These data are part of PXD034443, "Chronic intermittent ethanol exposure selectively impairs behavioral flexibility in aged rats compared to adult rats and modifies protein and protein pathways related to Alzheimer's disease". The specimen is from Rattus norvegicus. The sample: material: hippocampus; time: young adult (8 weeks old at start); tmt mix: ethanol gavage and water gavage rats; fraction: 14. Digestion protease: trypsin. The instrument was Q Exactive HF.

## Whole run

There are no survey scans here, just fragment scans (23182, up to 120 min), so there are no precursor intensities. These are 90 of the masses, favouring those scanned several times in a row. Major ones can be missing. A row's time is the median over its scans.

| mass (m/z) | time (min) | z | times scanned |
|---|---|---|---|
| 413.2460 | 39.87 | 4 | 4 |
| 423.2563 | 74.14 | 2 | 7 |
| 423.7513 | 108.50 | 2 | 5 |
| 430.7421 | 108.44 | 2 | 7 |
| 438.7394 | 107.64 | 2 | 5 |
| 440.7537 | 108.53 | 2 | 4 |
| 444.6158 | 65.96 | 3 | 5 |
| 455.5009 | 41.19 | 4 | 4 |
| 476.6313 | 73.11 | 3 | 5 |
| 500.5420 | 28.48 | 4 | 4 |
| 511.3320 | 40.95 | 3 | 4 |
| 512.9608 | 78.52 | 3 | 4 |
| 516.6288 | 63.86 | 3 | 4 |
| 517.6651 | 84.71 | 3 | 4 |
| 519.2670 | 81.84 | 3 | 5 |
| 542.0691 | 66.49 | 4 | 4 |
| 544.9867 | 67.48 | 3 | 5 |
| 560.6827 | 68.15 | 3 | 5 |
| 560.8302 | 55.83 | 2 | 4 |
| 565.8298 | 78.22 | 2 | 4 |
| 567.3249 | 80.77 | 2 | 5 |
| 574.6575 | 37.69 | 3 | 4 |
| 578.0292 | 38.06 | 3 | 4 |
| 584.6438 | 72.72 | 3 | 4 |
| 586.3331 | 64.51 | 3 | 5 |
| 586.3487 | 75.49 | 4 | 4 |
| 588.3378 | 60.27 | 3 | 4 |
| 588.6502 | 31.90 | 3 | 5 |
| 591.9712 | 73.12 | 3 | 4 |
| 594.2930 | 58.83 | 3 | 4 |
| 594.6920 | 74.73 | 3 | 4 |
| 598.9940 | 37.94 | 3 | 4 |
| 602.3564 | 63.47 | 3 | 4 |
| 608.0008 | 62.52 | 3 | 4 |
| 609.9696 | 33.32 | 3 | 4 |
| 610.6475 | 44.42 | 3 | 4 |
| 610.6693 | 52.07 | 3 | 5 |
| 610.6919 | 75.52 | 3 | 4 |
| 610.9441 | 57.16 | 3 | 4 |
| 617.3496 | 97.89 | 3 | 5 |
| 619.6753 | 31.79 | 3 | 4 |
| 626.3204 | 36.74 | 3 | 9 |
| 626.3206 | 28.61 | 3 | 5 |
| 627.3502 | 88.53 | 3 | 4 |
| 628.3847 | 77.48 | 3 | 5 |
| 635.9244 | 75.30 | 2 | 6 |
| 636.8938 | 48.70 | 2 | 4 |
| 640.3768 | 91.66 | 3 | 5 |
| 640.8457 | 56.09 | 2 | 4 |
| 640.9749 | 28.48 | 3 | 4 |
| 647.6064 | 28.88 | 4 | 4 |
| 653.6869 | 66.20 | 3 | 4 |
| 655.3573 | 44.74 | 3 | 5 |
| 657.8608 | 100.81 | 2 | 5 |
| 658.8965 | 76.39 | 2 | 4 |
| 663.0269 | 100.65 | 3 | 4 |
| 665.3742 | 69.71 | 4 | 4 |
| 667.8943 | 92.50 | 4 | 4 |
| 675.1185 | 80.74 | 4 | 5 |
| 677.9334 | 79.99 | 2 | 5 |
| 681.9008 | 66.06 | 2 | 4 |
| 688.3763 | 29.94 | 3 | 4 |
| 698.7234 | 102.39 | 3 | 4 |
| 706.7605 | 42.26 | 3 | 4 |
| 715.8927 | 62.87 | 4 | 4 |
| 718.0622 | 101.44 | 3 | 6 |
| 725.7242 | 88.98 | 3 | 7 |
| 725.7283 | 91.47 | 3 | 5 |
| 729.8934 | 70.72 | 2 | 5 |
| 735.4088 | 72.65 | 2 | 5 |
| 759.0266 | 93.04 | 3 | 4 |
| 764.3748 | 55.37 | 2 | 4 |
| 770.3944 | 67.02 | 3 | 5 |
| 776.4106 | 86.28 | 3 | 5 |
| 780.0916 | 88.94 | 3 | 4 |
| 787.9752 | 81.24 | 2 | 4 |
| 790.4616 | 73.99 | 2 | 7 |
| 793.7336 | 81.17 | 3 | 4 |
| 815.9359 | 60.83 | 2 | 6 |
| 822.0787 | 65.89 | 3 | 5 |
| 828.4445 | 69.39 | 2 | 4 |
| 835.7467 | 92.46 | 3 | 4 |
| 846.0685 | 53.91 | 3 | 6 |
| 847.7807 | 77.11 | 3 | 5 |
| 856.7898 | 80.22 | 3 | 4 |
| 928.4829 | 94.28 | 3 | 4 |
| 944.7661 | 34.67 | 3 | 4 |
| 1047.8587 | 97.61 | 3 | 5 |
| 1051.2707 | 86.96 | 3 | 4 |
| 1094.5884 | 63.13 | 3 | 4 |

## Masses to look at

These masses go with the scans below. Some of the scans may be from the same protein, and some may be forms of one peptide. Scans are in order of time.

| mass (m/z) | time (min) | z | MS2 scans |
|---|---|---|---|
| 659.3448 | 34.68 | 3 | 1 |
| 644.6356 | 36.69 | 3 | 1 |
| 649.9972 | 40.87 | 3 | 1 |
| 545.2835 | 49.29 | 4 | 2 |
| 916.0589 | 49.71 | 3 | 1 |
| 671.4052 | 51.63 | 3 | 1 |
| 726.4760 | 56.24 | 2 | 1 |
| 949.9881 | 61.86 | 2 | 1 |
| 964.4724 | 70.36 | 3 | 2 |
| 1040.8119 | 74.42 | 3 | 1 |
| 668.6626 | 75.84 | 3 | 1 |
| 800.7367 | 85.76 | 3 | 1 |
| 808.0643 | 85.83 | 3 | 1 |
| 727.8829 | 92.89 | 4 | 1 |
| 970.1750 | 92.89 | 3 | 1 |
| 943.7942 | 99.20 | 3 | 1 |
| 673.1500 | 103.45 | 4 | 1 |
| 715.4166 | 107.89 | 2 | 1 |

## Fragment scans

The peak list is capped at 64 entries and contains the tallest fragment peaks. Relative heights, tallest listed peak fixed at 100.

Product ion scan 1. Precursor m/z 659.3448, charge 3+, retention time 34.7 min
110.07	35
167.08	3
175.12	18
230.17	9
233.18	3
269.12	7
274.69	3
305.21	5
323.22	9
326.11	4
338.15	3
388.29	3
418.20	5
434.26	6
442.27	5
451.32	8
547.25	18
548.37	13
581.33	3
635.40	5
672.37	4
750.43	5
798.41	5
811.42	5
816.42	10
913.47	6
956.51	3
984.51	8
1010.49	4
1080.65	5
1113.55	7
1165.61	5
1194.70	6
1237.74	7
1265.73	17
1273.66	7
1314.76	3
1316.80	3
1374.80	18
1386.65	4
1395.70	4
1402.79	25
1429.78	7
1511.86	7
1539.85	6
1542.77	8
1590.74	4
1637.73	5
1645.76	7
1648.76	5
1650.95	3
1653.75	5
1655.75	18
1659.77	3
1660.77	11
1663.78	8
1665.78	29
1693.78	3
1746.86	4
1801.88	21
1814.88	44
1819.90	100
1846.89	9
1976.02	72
Plausible peptides:
1. [TMTpro]-EFTEAK[TMTpro]DENER (prob. 85%)
Fragment annotation:
175.12,y1+
305.21,intact tag
418.20,y3+
434.26,b1+
547.25,y4+
581.33,b2+
811.42,b4+
1165.61,y7+
1314.76,b6+
1395.70,y9+
1429.78,b7+
1542.77,y10+
1976.02,prec+

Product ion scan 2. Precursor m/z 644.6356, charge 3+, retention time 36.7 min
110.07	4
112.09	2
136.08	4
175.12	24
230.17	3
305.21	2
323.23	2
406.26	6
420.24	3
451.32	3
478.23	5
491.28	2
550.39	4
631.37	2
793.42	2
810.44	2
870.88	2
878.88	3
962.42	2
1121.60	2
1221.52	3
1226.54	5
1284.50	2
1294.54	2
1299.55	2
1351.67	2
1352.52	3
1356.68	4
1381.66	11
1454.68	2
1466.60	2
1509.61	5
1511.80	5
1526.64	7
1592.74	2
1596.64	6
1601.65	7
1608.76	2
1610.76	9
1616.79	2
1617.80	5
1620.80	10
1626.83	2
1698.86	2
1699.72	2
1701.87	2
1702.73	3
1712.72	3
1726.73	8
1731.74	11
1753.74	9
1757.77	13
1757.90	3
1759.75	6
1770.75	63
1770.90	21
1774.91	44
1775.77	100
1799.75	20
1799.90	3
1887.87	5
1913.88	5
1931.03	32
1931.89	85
Plausible peptides: none found

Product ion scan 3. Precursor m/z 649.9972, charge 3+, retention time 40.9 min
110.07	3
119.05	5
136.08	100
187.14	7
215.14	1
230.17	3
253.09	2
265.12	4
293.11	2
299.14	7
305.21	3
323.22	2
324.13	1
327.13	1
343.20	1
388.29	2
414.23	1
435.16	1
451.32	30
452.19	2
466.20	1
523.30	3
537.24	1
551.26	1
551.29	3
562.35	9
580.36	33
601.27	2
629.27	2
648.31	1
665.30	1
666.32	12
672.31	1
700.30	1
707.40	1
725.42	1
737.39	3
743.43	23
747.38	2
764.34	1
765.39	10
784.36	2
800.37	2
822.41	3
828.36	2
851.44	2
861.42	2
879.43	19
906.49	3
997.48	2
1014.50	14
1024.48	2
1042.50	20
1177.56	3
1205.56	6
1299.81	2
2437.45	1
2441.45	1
Plausible peptides:
1. TIQAHDVGGYYYEK[TMTpro] (prob. 99%)
Fragment annotation:
110.07,imm. H
136.08,imm. Y
187.14,a2+
215.14,b2+
253.09,int HD
265.12,int YE-CO
293.11,int YE
299.14,int YY-CO
305.21,intact tag
324.13,int AHD
327.13,int YY
343.20,b3+
414.23,b4+
451.32,y1+
452.19,int QAHD
523.30,a5+
551.29,b5+
562.35,y2-H2O+
580.36,y2+
648.31,b6-H2O+
666.32,b6+
725.42,y3-H2O+
737.39,a7+
743.43,y3+
747.38,b7-H2O+
765.39,b7+
822.41,b8+
851.44,a9+
861.42,b9-H2O+
879.43,b9+
906.49,y4+
1014.50,a10+
1024.48,b10-H2O+
1042.50,b10+
1177.56,a11+
1205.56,b11+

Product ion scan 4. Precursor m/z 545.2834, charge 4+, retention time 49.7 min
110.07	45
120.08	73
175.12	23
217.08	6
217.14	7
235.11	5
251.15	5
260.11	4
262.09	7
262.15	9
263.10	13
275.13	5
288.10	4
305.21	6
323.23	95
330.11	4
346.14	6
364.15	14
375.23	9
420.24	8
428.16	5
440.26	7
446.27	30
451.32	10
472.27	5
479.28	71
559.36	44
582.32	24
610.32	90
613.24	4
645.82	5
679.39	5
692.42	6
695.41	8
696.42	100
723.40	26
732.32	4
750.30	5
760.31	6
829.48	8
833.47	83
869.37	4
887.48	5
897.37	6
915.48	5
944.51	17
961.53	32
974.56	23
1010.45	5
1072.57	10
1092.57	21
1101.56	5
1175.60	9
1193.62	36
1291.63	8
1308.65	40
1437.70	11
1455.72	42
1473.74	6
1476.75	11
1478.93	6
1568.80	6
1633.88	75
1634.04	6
Plausible peptides:
1. [TMTpro]-SSMLFDTMQHHLALSR (prob. 99%)
Fragment annotation:
110.07,imm. H
120.08,imm. F
175.12,y1+
217.08,int DT
235.11,int FD-CO
251.15,int HL
260.11,int MQ
262.15,y2+
263.10,int FD
275.13,int HH
305.21,intact tag
346.14,int FDT-H2O
364.15,int FDT
375.23,y3+
446.27,y4+
472.27,y8-H2O++
479.28,b2+
559.36,y5+
582.32,a3+
610.32,b3+
645.82,y11-H2O++
679.39,y6-NH3+
695.41,a4+
696.42,y6+
723.40,b4+
833.47,y7+
944.51,y8-NH3+
961.53,y8+
1092.57,y9+
1175.60,y10-H2O+
1193.62,y10+
1291.63,y11-NH3+
1308.65,y11+
1437.70,y12-H2O+
1455.72,y12+
1568.80,y13+

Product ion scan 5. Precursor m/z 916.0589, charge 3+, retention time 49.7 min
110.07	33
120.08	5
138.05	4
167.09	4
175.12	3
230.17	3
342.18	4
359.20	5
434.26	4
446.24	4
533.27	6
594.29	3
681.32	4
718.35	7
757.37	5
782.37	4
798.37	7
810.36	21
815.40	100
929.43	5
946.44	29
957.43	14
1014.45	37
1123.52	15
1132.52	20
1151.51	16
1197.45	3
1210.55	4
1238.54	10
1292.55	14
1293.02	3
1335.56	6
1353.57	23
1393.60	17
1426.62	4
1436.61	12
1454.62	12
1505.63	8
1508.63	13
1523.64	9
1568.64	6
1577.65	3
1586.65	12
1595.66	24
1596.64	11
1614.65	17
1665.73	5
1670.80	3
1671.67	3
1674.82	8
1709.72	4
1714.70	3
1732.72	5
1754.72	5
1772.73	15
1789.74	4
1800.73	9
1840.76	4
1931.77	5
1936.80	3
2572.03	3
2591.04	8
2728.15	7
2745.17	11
Plausible peptides:
1. [TMTpro]-EC[Carbamidomethyl]SEFGHSDTC[Carbamidomethyl]WMPGQSSPSR (prob. 99%)
Fragment annotation:
110.07,imm. H
120.08,imm. F
175.12,y1+
342.18,y3-NH3+
359.20,y3+
434.26,b1+
446.24,y4+
533.27,y5+
594.29,b2+
681.32,b3+
718.35,y7+
782.37,a4+
798.37,y8-NH3+
810.36,b4+
815.40,y8+
929.43,a5+
946.44,y9+
957.43,b5+
1014.45,b6+
1123.52,a7+
1132.52,y10+
1151.51,b7+
1210.55,a8+
1238.54,b8+
1292.55,y11+
1335.56,b9-H2O+
1353.57,b9+
1393.60,y12+
1426.62,a10+
1436.61,b10-H2O+
1454.62,b10+
1508.63,y13+
1577.65,y14-H2O+
1586.65,a11+
1595.66,y14+
1596.64,b11-H2O+
1614.65,b11+
1714.70,y15-H2O+
1732.72,y15+
1772.73,a12+
1789.74,y16+
1800.73,b12+
1931.77,b13+
1936.80,y17+

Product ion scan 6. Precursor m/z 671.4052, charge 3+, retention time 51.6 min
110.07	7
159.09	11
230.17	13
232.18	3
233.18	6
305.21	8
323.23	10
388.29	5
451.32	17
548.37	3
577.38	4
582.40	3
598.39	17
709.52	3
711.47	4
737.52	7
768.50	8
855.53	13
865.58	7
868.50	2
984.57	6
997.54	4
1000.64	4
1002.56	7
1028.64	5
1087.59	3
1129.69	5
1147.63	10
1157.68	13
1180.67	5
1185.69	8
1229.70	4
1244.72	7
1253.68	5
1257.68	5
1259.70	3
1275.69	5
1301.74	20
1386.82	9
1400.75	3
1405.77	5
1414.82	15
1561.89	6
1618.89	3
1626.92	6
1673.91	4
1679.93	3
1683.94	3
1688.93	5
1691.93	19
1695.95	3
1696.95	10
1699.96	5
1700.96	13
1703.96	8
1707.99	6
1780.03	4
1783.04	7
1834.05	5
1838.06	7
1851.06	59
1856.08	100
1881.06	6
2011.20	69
Plausible peptides:
1. [TMTpro]-K[TMTpro]QYESGIFK[TMTpro] (prob. 99%)
Fragment annotation:
305.21,intact tag
451.32,y1+
598.39,y2+
709.52,a1+
711.47,y3+
737.52,b1+
768.50,y4+
855.53,y5+
865.58,b2+
984.57,y6+
1000.64,a3+
1028.64,b3+
1129.69,a4+
1147.63,y7+
1157.68,b4+
1244.72,b5+
1257.68,y8-H2O+
1275.69,y8+
1301.74,b6+
1386.82,a7+
1414.82,b7+
1561.89,b8+

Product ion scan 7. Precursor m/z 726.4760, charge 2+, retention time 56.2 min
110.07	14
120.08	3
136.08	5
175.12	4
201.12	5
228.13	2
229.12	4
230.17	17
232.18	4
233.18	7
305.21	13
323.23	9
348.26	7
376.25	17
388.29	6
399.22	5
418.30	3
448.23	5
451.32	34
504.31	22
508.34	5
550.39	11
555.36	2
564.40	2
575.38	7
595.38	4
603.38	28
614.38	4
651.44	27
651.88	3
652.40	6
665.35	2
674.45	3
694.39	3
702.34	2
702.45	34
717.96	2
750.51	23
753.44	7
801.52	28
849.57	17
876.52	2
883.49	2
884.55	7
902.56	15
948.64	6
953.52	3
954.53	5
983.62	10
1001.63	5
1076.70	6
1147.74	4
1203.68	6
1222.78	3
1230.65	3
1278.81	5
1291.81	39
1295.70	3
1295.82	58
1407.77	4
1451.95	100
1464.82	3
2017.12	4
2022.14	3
Plausible peptides:
1. [TMTpro]-AQVVVTVK[TMTpro] (prob. 99%)
Fragment annotation:
201.12,int VT
228.13,int QV
305.21,intact tag
348.26,a1+
376.25,b1+
451.32,y1+
504.31,b2+
550.39,y2+
575.38,a3+
603.38,b3+
651.44,y3+
674.45,a4+
702.45,b4+
717.96,prec-NH3++
750.51,y4+
801.52,b5+
849.57,y5+
884.55,b6-H2O+
902.56,b6+
948.64,y6+
983.62,b7-H2O+
1001.63,b7+
1076.70,y7+
1451.95,prec+

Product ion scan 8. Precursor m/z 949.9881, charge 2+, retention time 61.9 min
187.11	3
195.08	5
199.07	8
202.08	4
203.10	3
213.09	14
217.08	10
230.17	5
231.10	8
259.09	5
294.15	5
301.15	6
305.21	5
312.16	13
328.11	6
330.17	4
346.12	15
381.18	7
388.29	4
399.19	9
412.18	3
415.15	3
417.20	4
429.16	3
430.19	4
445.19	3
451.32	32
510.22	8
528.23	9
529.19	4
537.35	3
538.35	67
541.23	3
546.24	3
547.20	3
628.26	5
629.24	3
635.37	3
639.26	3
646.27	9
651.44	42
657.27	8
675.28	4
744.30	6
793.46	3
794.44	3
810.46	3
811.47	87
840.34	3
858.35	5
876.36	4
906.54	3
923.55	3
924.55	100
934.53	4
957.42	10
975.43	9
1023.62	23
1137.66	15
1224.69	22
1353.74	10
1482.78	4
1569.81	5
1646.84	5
Plausible peptides:
1. ETVSEESNVLC[Carbamidomethyl]LSK[TMTpro] (prob. 99%)
Fragment annotation:
187.11,int VS
199.07,int SE-H2O
202.08,int SN
203.10,a2+
213.09,b2-H2O+
217.08,int SE
231.10,b2+
259.09,int EE
301.15,int SNV
305.21,intact tag
312.16,b3-H2O+
328.11,int SEE-H2O
330.17,b3+
346.12,int SEE
399.19,b4-H2O+
417.20,b4+
430.19,int ESNV
445.19,int VSEE
451.32,y1+
528.23,b5-H2O+
538.35,y2+
546.24,b5+
651.44,y3+
657.27,b6-H2O+
675.28,b6+
744.30,b7-H2O+
793.46,y4-H2O+
794.44,y4-NH3+
811.47,y4+
858.35,b8-H2O+
876.36,b8+
906.54,y5-H2O+
924.55,y5+
957.42,b9-H2O+
975.43,b9+
1023.62,y6+
1137.66,y7+
1224.69,y8+
1353.74,y9+
1482.78,y10+
1569.81,y11+

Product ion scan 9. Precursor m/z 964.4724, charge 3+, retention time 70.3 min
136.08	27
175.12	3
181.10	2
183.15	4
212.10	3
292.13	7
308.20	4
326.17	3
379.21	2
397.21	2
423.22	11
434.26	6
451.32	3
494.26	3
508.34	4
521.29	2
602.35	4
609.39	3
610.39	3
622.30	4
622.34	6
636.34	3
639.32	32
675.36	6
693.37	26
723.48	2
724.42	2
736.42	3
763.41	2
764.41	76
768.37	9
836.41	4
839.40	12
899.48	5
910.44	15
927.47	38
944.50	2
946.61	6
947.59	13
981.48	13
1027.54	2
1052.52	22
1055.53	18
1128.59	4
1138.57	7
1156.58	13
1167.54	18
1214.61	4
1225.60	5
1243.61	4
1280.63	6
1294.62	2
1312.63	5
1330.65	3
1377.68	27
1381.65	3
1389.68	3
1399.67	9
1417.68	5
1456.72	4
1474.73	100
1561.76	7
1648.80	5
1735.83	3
Plausible peptides:
1. [TMTpro]-ESTAAYQTSSSPPIDAAAAEPYGFR (prob. 99%)
Fragment annotation:
136.08,imm. Y
175.12,y1+
292.13,int YQ
308.20,int PPI
326.17,int PID
379.21,y3+
397.21,int PIDA
423.22,int PPID
434.26,b1+
494.26,int PPIDA
521.29,b2+
622.30,y5-NH3+
622.34,b3+
639.32,y5+
675.36,b4-H2O+
693.37,b4+
736.42,a5+
764.41,b5+
768.37,y6+
839.40,y7+
899.48,a6+
910.44,y8+
927.47,b6+
981.48,y9+
1027.54,a7+
1052.52,y10+
1055.53,b7+
1128.59,a8+
1138.57,b8-H2O+
1156.58,b8+
1167.54,y11+
1225.60,b9-H2O+
1243.61,b9+
1280.63,y12+
1312.63,b10-H2O+
1330.65,b10+
1377.68,y13+
1389.68,a11+
1399.67,b11-H2O+
1417.68,b11+
1456.72,y14-H2O+
1474.73,y14+
1561.76,y15+
1648.80,y16+
1735.83,y17+

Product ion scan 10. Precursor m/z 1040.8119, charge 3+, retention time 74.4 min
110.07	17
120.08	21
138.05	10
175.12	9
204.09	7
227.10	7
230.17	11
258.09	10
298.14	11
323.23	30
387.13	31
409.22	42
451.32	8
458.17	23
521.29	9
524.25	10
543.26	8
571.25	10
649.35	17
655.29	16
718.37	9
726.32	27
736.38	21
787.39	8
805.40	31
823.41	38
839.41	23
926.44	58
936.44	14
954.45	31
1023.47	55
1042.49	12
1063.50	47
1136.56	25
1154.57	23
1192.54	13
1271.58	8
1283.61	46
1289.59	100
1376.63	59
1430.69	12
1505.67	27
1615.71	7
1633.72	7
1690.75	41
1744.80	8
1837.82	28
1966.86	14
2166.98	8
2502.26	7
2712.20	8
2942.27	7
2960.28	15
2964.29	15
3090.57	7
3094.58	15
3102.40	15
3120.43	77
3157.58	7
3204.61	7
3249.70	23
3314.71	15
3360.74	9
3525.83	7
Plausible peptides:
1. [TMTpro]-SEQSSMSIEFGQESPEHSLAMDFSR (prob. 99%)
Fragment annotation:
110.07,imm. H
120.08,imm. F
175.12,y1+
227.10,int PE
409.22,y3+
521.29,b2+
524.25,y4+
649.35,b3+
655.29,y5+
718.37,b4-H2O+
726.32,y6+
736.38,b4+
805.40,b5-H2O+
823.41,b5+
839.41,y7+
926.44,y8+
936.44,b6-H2O+
954.45,b6+
1023.47,b7-H2O+
1063.50,y9+
1136.56,b8-H2O+
1154.57,b8+
1192.54,y10+
1271.58,y11-H2O+
1283.61,b9+
1289.59,y11+
1376.63,y12+
1430.69,b10+
1505.67,y13+
1615.71,y14-H2O+
1633.72,y14+
1690.75,y15+
1744.80,b13+
1837.82,y16+
1966.86,y17+
2166.98,y19+
2712.20,b22+
3120.43,prec+

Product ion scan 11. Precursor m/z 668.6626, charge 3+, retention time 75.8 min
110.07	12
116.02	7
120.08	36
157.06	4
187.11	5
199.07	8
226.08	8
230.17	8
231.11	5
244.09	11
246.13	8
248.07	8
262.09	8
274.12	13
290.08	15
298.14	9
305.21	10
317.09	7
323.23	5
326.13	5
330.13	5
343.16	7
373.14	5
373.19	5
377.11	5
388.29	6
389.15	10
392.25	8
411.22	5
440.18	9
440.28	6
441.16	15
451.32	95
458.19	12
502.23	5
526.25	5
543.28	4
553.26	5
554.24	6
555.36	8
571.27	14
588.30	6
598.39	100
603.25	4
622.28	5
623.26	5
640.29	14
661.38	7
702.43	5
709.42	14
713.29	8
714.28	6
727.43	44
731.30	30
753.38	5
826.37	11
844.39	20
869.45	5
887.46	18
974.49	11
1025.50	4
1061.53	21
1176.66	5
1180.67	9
Plausible peptides:
1. QDVDLC[Carbamidomethyl]LVSSC[Carbamidomethyl]EFK[TMTpro] (prob. 99%)
Fragment annotation:
120.08,imm. F
187.11,int VS
226.08,b2-H2O+
244.09,b2+
246.13,int LC[Carbamidomethyl]-CO
248.07,int SC[Carbamidomethyl]
262.09,int C[Carbamidomethyl]E-CO
274.12,int LC[Carbamidomethyl]
290.08,int C[Carbamidomethyl]E
305.21,intact tag
326.13,b3-NH3+
330.13,int DVD
343.16,b3+
373.19,int C[Carbamidomethyl]LV
377.11,int SC[Carbamidomethyl]E
389.15,int DLC[Carbamidomethyl]
440.18,b4-H2O+
441.16,b4-NH3+
451.32,y1+
458.19,b4+
502.23,int DLC[Carbamidomethyl]L
543.28,a5+
553.26,b5-H2O+
554.24,b5-NH3+
571.27,b5+
598.39,y2+
709.42,y3-H2O+
713.29,b6-H2O+
714.28,b6-NH3+
727.43,y3+
731.30,b6+
826.37,b7-H2O+
844.39,b7+
869.45,y4-H2O+
887.46,y4+
974.49,y5+
1061.53,y6+

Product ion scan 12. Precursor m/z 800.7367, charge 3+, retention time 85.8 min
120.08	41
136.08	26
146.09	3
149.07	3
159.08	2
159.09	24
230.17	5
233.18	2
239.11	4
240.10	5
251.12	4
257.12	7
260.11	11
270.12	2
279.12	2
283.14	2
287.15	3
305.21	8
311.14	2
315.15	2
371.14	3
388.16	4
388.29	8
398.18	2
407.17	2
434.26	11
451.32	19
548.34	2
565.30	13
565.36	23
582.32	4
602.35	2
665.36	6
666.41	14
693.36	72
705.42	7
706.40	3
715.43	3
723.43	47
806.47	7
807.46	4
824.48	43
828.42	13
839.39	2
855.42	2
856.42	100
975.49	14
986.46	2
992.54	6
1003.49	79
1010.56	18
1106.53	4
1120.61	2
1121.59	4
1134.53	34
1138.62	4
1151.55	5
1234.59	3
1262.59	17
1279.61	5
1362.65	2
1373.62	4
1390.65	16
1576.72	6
Plausible peptides:
1. [TMTpro]-EMQYFMQQWTGTNK[TMTpro] (prob. 99%)
Fragment annotation:
120.08,imm. F
136.08,imm. Y
159.08,int TG
159.09,imm. W
251.12,int FM-CO
257.12,int QQ
260.11,int MQ
279.12,int FM
283.14,int YF-CO
287.15,int QW-CO
305.21,intact tag
311.14,int YF
315.15,int QW
388.16,int MQQ
407.17,int FMQ
434.26,b1+
451.32,y1+
548.34,y2-NH3+
565.30,b2+
565.36,y2+
665.36,a3+
666.41,y3+
693.36,b3+
705.42,y4-H2O+
706.40,y4-NH3+
723.43,y4+
806.47,y5-H2O+
807.46,y5-NH3+
824.48,y5+
828.42,a4+
839.39,b4-NH3+
856.42,b4+
975.49,a5+
986.46,b5-NH3+
992.54,y6-H2O+
1003.49,b5+
1010.56,y6+
1106.53,a6+
1120.61,y7-H2O+
1121.59,y7-NH3+
1134.53,b6+
1138.62,y7+
1234.59,a7+
1262.59,b7+
1362.65,a8+
1373.62,b8-NH3+
1390.65,b8+
1576.72,b9+

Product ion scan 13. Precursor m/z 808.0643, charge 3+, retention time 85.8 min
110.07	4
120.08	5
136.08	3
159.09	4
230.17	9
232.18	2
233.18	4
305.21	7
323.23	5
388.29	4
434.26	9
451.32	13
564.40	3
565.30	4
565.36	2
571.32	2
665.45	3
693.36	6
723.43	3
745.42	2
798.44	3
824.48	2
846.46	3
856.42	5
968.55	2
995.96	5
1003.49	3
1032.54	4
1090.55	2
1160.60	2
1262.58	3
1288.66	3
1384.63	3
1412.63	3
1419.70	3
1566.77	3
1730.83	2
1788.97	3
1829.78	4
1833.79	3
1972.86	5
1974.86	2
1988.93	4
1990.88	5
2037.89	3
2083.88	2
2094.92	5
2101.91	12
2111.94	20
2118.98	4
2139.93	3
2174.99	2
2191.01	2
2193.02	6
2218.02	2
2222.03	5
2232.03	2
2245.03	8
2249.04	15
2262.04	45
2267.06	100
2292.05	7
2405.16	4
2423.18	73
Plausible peptides: no confident match

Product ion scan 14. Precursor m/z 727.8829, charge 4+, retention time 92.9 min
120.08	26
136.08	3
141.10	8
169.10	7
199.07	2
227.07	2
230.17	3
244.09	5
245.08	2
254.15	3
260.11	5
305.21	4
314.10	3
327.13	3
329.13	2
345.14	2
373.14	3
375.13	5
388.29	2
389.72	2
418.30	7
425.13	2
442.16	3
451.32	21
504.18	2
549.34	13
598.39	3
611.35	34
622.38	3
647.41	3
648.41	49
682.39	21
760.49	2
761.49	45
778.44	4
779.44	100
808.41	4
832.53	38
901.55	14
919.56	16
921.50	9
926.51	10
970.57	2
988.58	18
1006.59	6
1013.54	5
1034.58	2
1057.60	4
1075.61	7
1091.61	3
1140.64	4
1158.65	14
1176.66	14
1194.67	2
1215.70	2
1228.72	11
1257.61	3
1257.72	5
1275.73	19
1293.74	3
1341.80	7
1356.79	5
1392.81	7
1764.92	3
Plausible peptides:
1. [TMTpro]-IMVLASSSTVVMQDESFPAC[Carbamidomethyl]K[TMTpro] (prob. 99%)
Fragment annotation:
120.08,imm. F
141.10,int PA-CO
169.10,int PA
227.07,int DE-H2O
244.09,int QD
245.08,int DE
260.11,int MQ
305.21,intact tag
329.13,int PAC[Carbamidomethyl]
373.14,int QDE
375.13,int MQD
418.30,b1+
451.32,y1+
504.18,int MQDE
549.34,b2+
611.35,y2+
648.41,b3+
682.39,y3+
761.49,b4+
779.44,y4+
832.53,b5+
901.55,b6-H2O+
919.56,b6+
926.51,y5+
988.58,b7-H2O+
1006.59,b7+
1013.54,y6+
1075.61,b8-H2O+
1176.66,b9-H2O+
1194.67,b9+
1257.61,y8+
1275.73,b10-H2O+
1293.74,b10+
1392.81,b11+

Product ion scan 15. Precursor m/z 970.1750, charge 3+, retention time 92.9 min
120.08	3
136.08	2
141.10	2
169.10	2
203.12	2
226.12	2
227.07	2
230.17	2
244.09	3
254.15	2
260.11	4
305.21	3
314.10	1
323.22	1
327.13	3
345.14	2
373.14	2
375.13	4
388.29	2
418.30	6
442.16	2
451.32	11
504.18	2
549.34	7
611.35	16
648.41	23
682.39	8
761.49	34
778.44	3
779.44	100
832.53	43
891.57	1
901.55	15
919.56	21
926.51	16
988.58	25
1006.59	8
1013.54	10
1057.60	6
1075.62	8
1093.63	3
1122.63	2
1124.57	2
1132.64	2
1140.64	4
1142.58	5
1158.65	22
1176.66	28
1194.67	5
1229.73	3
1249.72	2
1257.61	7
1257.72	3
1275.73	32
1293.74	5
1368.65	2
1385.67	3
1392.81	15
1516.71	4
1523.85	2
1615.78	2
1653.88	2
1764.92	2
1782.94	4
Same neutral mass as scan 14, in a different charge state and at about the same time. Shared peaks include that scan's b11+, y1+, y2+, y3+, y4+, y5+, y6+ and y8+.
Plausible peptides:
1. [TMTpro]-IMVLASSSTVVMQDESFPAC[Carbamidomethyl]K[TMTpro] (prob. 99%)
Fragment annotation:
120.08,imm. F
141.10,int PA-CO
169.10,int PA
244.09,int QD
260.11,int MQ
305.21,intact tag
373.14,int QDE
375.13,int MQD
418.30,b1+
451.32,y1+
504.18,int MQDE
549.34,b2+
611.35,y2+
648.41,b3+
682.39,y3+
761.49,b4+
779.44,y4+
832.53,b5+
891.57,a6+
901.55,b6-H2O+
919.56,b6+
926.51,y5+
988.58,b7-H2O+
1006.59,b7+
1013.54,y6+
1075.62,b8-H2O+
1093.63,b8+
1124.57,y7-H2O+
1142.58,y7+
1176.66,b9-H2O+
1194.67,b9+
1257.61,y8+
1275.73,b10-H2O+
1293.74,b10+
1368.65,y9-NH3+
1385.67,y9+
1392.81,b11+
1516.71,y10+
1523.85,b12+
1615.78,y11+

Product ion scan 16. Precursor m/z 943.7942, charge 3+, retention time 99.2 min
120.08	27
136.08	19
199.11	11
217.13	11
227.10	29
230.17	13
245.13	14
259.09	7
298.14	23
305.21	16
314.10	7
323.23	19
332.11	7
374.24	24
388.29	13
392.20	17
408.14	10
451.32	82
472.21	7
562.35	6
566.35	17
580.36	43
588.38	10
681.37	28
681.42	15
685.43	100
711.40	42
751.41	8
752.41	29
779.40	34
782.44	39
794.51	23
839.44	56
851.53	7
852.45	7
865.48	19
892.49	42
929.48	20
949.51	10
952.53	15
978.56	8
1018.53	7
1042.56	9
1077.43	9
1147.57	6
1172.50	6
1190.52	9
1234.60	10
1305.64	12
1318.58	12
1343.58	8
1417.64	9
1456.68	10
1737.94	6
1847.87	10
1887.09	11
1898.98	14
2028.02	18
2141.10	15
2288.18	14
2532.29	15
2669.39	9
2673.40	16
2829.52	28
Plausible peptides:
1. [TMTpro]-S[Phospho]PPLIGSESAYEDFLSADDK[TMTpro] (prob. 99%)
Fragment annotation:
120.08,imm. F
136.08,imm. Y
305.21,intact tag
408.14,int YED
451.32,y1+
472.21,b1+
566.35,y2+
681.37,y3+
681.42,b4-H3PO4+
751.41,a4+
752.41,y4+
779.40,b4+
794.51,b5-H3PO4+
839.44,y5+
851.53,b6-H3PO4+
892.49,b5+
949.51,b6+
952.53,y6+
1018.53,b7-H2O+
1147.57,b8-H2O+
1234.60,b9-H2O+
1305.64,b10-H2O+

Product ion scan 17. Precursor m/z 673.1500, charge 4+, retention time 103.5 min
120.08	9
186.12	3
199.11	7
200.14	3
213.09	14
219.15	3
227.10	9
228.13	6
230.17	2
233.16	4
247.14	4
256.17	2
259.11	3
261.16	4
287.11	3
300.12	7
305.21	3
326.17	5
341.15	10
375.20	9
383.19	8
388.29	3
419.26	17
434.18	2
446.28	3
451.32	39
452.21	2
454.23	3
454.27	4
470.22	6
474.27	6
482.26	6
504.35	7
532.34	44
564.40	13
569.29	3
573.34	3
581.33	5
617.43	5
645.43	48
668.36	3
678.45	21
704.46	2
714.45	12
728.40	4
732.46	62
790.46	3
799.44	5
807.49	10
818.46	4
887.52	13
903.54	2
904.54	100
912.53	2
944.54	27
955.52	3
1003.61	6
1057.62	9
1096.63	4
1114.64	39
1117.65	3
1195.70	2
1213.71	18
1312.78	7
Plausible peptides:
1. [TMTpro]-NLISPDLGVVFLNVPENLK[TMTpro] (prob. 99%)
Fragment annotation:
120.08,imm. F
199.11,int PE-CO
200.14,int LN-CO
213.09,int PD
219.15,int VF-CO
227.10,int PE
228.13,int LN
233.16,int FL-CO
247.14,int VF
256.17,int GVV
261.16,int FL
300.12,int SPD
305.21,intact tag
326.17,int PDL
341.15,int PEN
375.20,int FLN
383.19,int PDLG
419.26,b1+
451.32,y1+
454.23,int PENL
474.27,int VFLN
482.26,int PDLGV
504.35,a2+
532.34,b2+
564.40,y2+
581.33,int PDLGVV
617.43,a3+
645.43,b3+
678.45,y3+
704.46,a4+
714.45,b4-H2O+
732.46,b4+
790.46,y4-NH3+
807.49,y4+
887.52,y5-NH3+
904.54,y5+
944.54,b6+
1003.61,y6+
1057.62,b7+
1096.63,b8-H2O+
1114.64,b8+
1117.65,y7+
1195.70,b9-H2O+
1213.71,b9+
1312.78,b10+

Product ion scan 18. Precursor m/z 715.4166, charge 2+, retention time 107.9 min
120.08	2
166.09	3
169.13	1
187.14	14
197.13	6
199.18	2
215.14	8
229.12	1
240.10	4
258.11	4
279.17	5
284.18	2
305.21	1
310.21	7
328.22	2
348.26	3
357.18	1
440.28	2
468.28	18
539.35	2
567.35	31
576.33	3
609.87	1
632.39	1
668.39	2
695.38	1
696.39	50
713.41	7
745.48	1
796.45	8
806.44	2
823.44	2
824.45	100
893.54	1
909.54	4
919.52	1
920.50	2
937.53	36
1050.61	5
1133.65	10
Plausible peptides:
1. [TMTpro]-YVEQLLTLF (prob. 99%)
Fragment annotation:
120.08,imm. F
166.09,y1+
187.14,int LT-CO
197.13,int LT-H2O
215.14,int LT
229.12,int VE
240.10,int EQ-H2O
258.11,int EQ
279.17,y2+
305.21,intact tag
310.21,int LLT-H2O
328.22,int LLT
357.18,int VEQ
440.28,a1+
468.28,b1+
539.35,a2+
567.35,b2+
668.39,a3+
696.39,b3+
796.45,a4+
806.44,b4-H2O+
824.45,b4+
909.54,a5+
919.52,b5-H2O+
920.50,b5-NH3+
937.53,b5+
1050.61,b6+
1133.65,b7-H2O+

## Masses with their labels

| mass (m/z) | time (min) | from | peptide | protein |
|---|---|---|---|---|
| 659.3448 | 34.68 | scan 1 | [TMTpro]-EFTEAK[TMTpro]DENER | Map1b |
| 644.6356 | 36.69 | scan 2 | unknown | - |
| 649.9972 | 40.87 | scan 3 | TIQAHDVGGYYYEK[TMTpro] | Map1b |
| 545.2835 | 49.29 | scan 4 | [TMTpro]-SSMLFDTMQHHLALSR | Map1b |
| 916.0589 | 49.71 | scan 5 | [TMTpro]-EC[Carbamidomethyl]SEFGHSDTC[Carbamidomethyl]WMPGQSSPSR | Pcdh1 |
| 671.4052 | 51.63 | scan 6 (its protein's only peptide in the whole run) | [TMTpro]-K[TMTpro]QYESGIFK[TMTpro] | Umps (rests on one peptide) |
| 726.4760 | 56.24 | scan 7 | [TMTpro]-AQVVVTVK[TMTpro] | Pcdh1 |
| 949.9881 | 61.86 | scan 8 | ETVSEESNVLC[Carbamidomethyl]LSK[TMTpro] | Eef2 |
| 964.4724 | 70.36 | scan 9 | [TMTpro]-ESTAAYQTSSSPPIDAAAAEPYGFR | Map1b |
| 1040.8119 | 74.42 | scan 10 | [TMTpro]-SEQSSMSIEFGQESPEHSLAMDFSR | Map1b |
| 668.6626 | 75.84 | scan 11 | QDVDLC[Carbamidomethyl]LVSSC[Carbamidomethyl]EFK[TMTpro] | Map1b |
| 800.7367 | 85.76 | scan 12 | [TMTpro]-EMQYFMQQWTGTNK[TMTpro] | Map1b |
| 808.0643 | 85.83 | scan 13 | unknown | - |
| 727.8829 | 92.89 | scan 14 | [TMTpro]-IMVLASSSTVVMQDESFPAC[Carbamidomethyl]K[TMTpro] | Map1b |
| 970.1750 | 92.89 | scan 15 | [TMTpro]-IMVLASSSTVVMQDESFPAC[Carbamidomethyl]K[TMTpro] | Map1b |
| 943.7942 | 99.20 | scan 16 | [TMTpro]-S[Phospho]PPLIGSESAYEDFLSADDK[TMTpro] | Map1b |
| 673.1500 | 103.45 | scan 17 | [TMTpro]-NLISPDLGVVFLNVPENLK[TMTpro] | Map1b |
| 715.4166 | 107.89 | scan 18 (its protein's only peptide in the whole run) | [TMTpro]-YVEQLLTLF | Cul5 (rests on one peptide) |

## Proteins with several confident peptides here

- Scans 1, 3, 4, 9, 10, 11, 12, 14, 15, 16 and 17: 10 peptides of Microtubule-associated protein 1B (Map1b, P15205). These scans cover residues 348-366, 433-446, 1357-1367, 1393-1412, 1633-1657, 1802-1842, 1888-1901, 2071-2084 and 2438-2458 of its 2461 residues.
- Scans 5 and 7: 2 peptides of Protocadherin 1 (Pcdh1, A0A8I5XVV3). These scans cover residues 364-371 and 1116-1136 of its 1231 residues.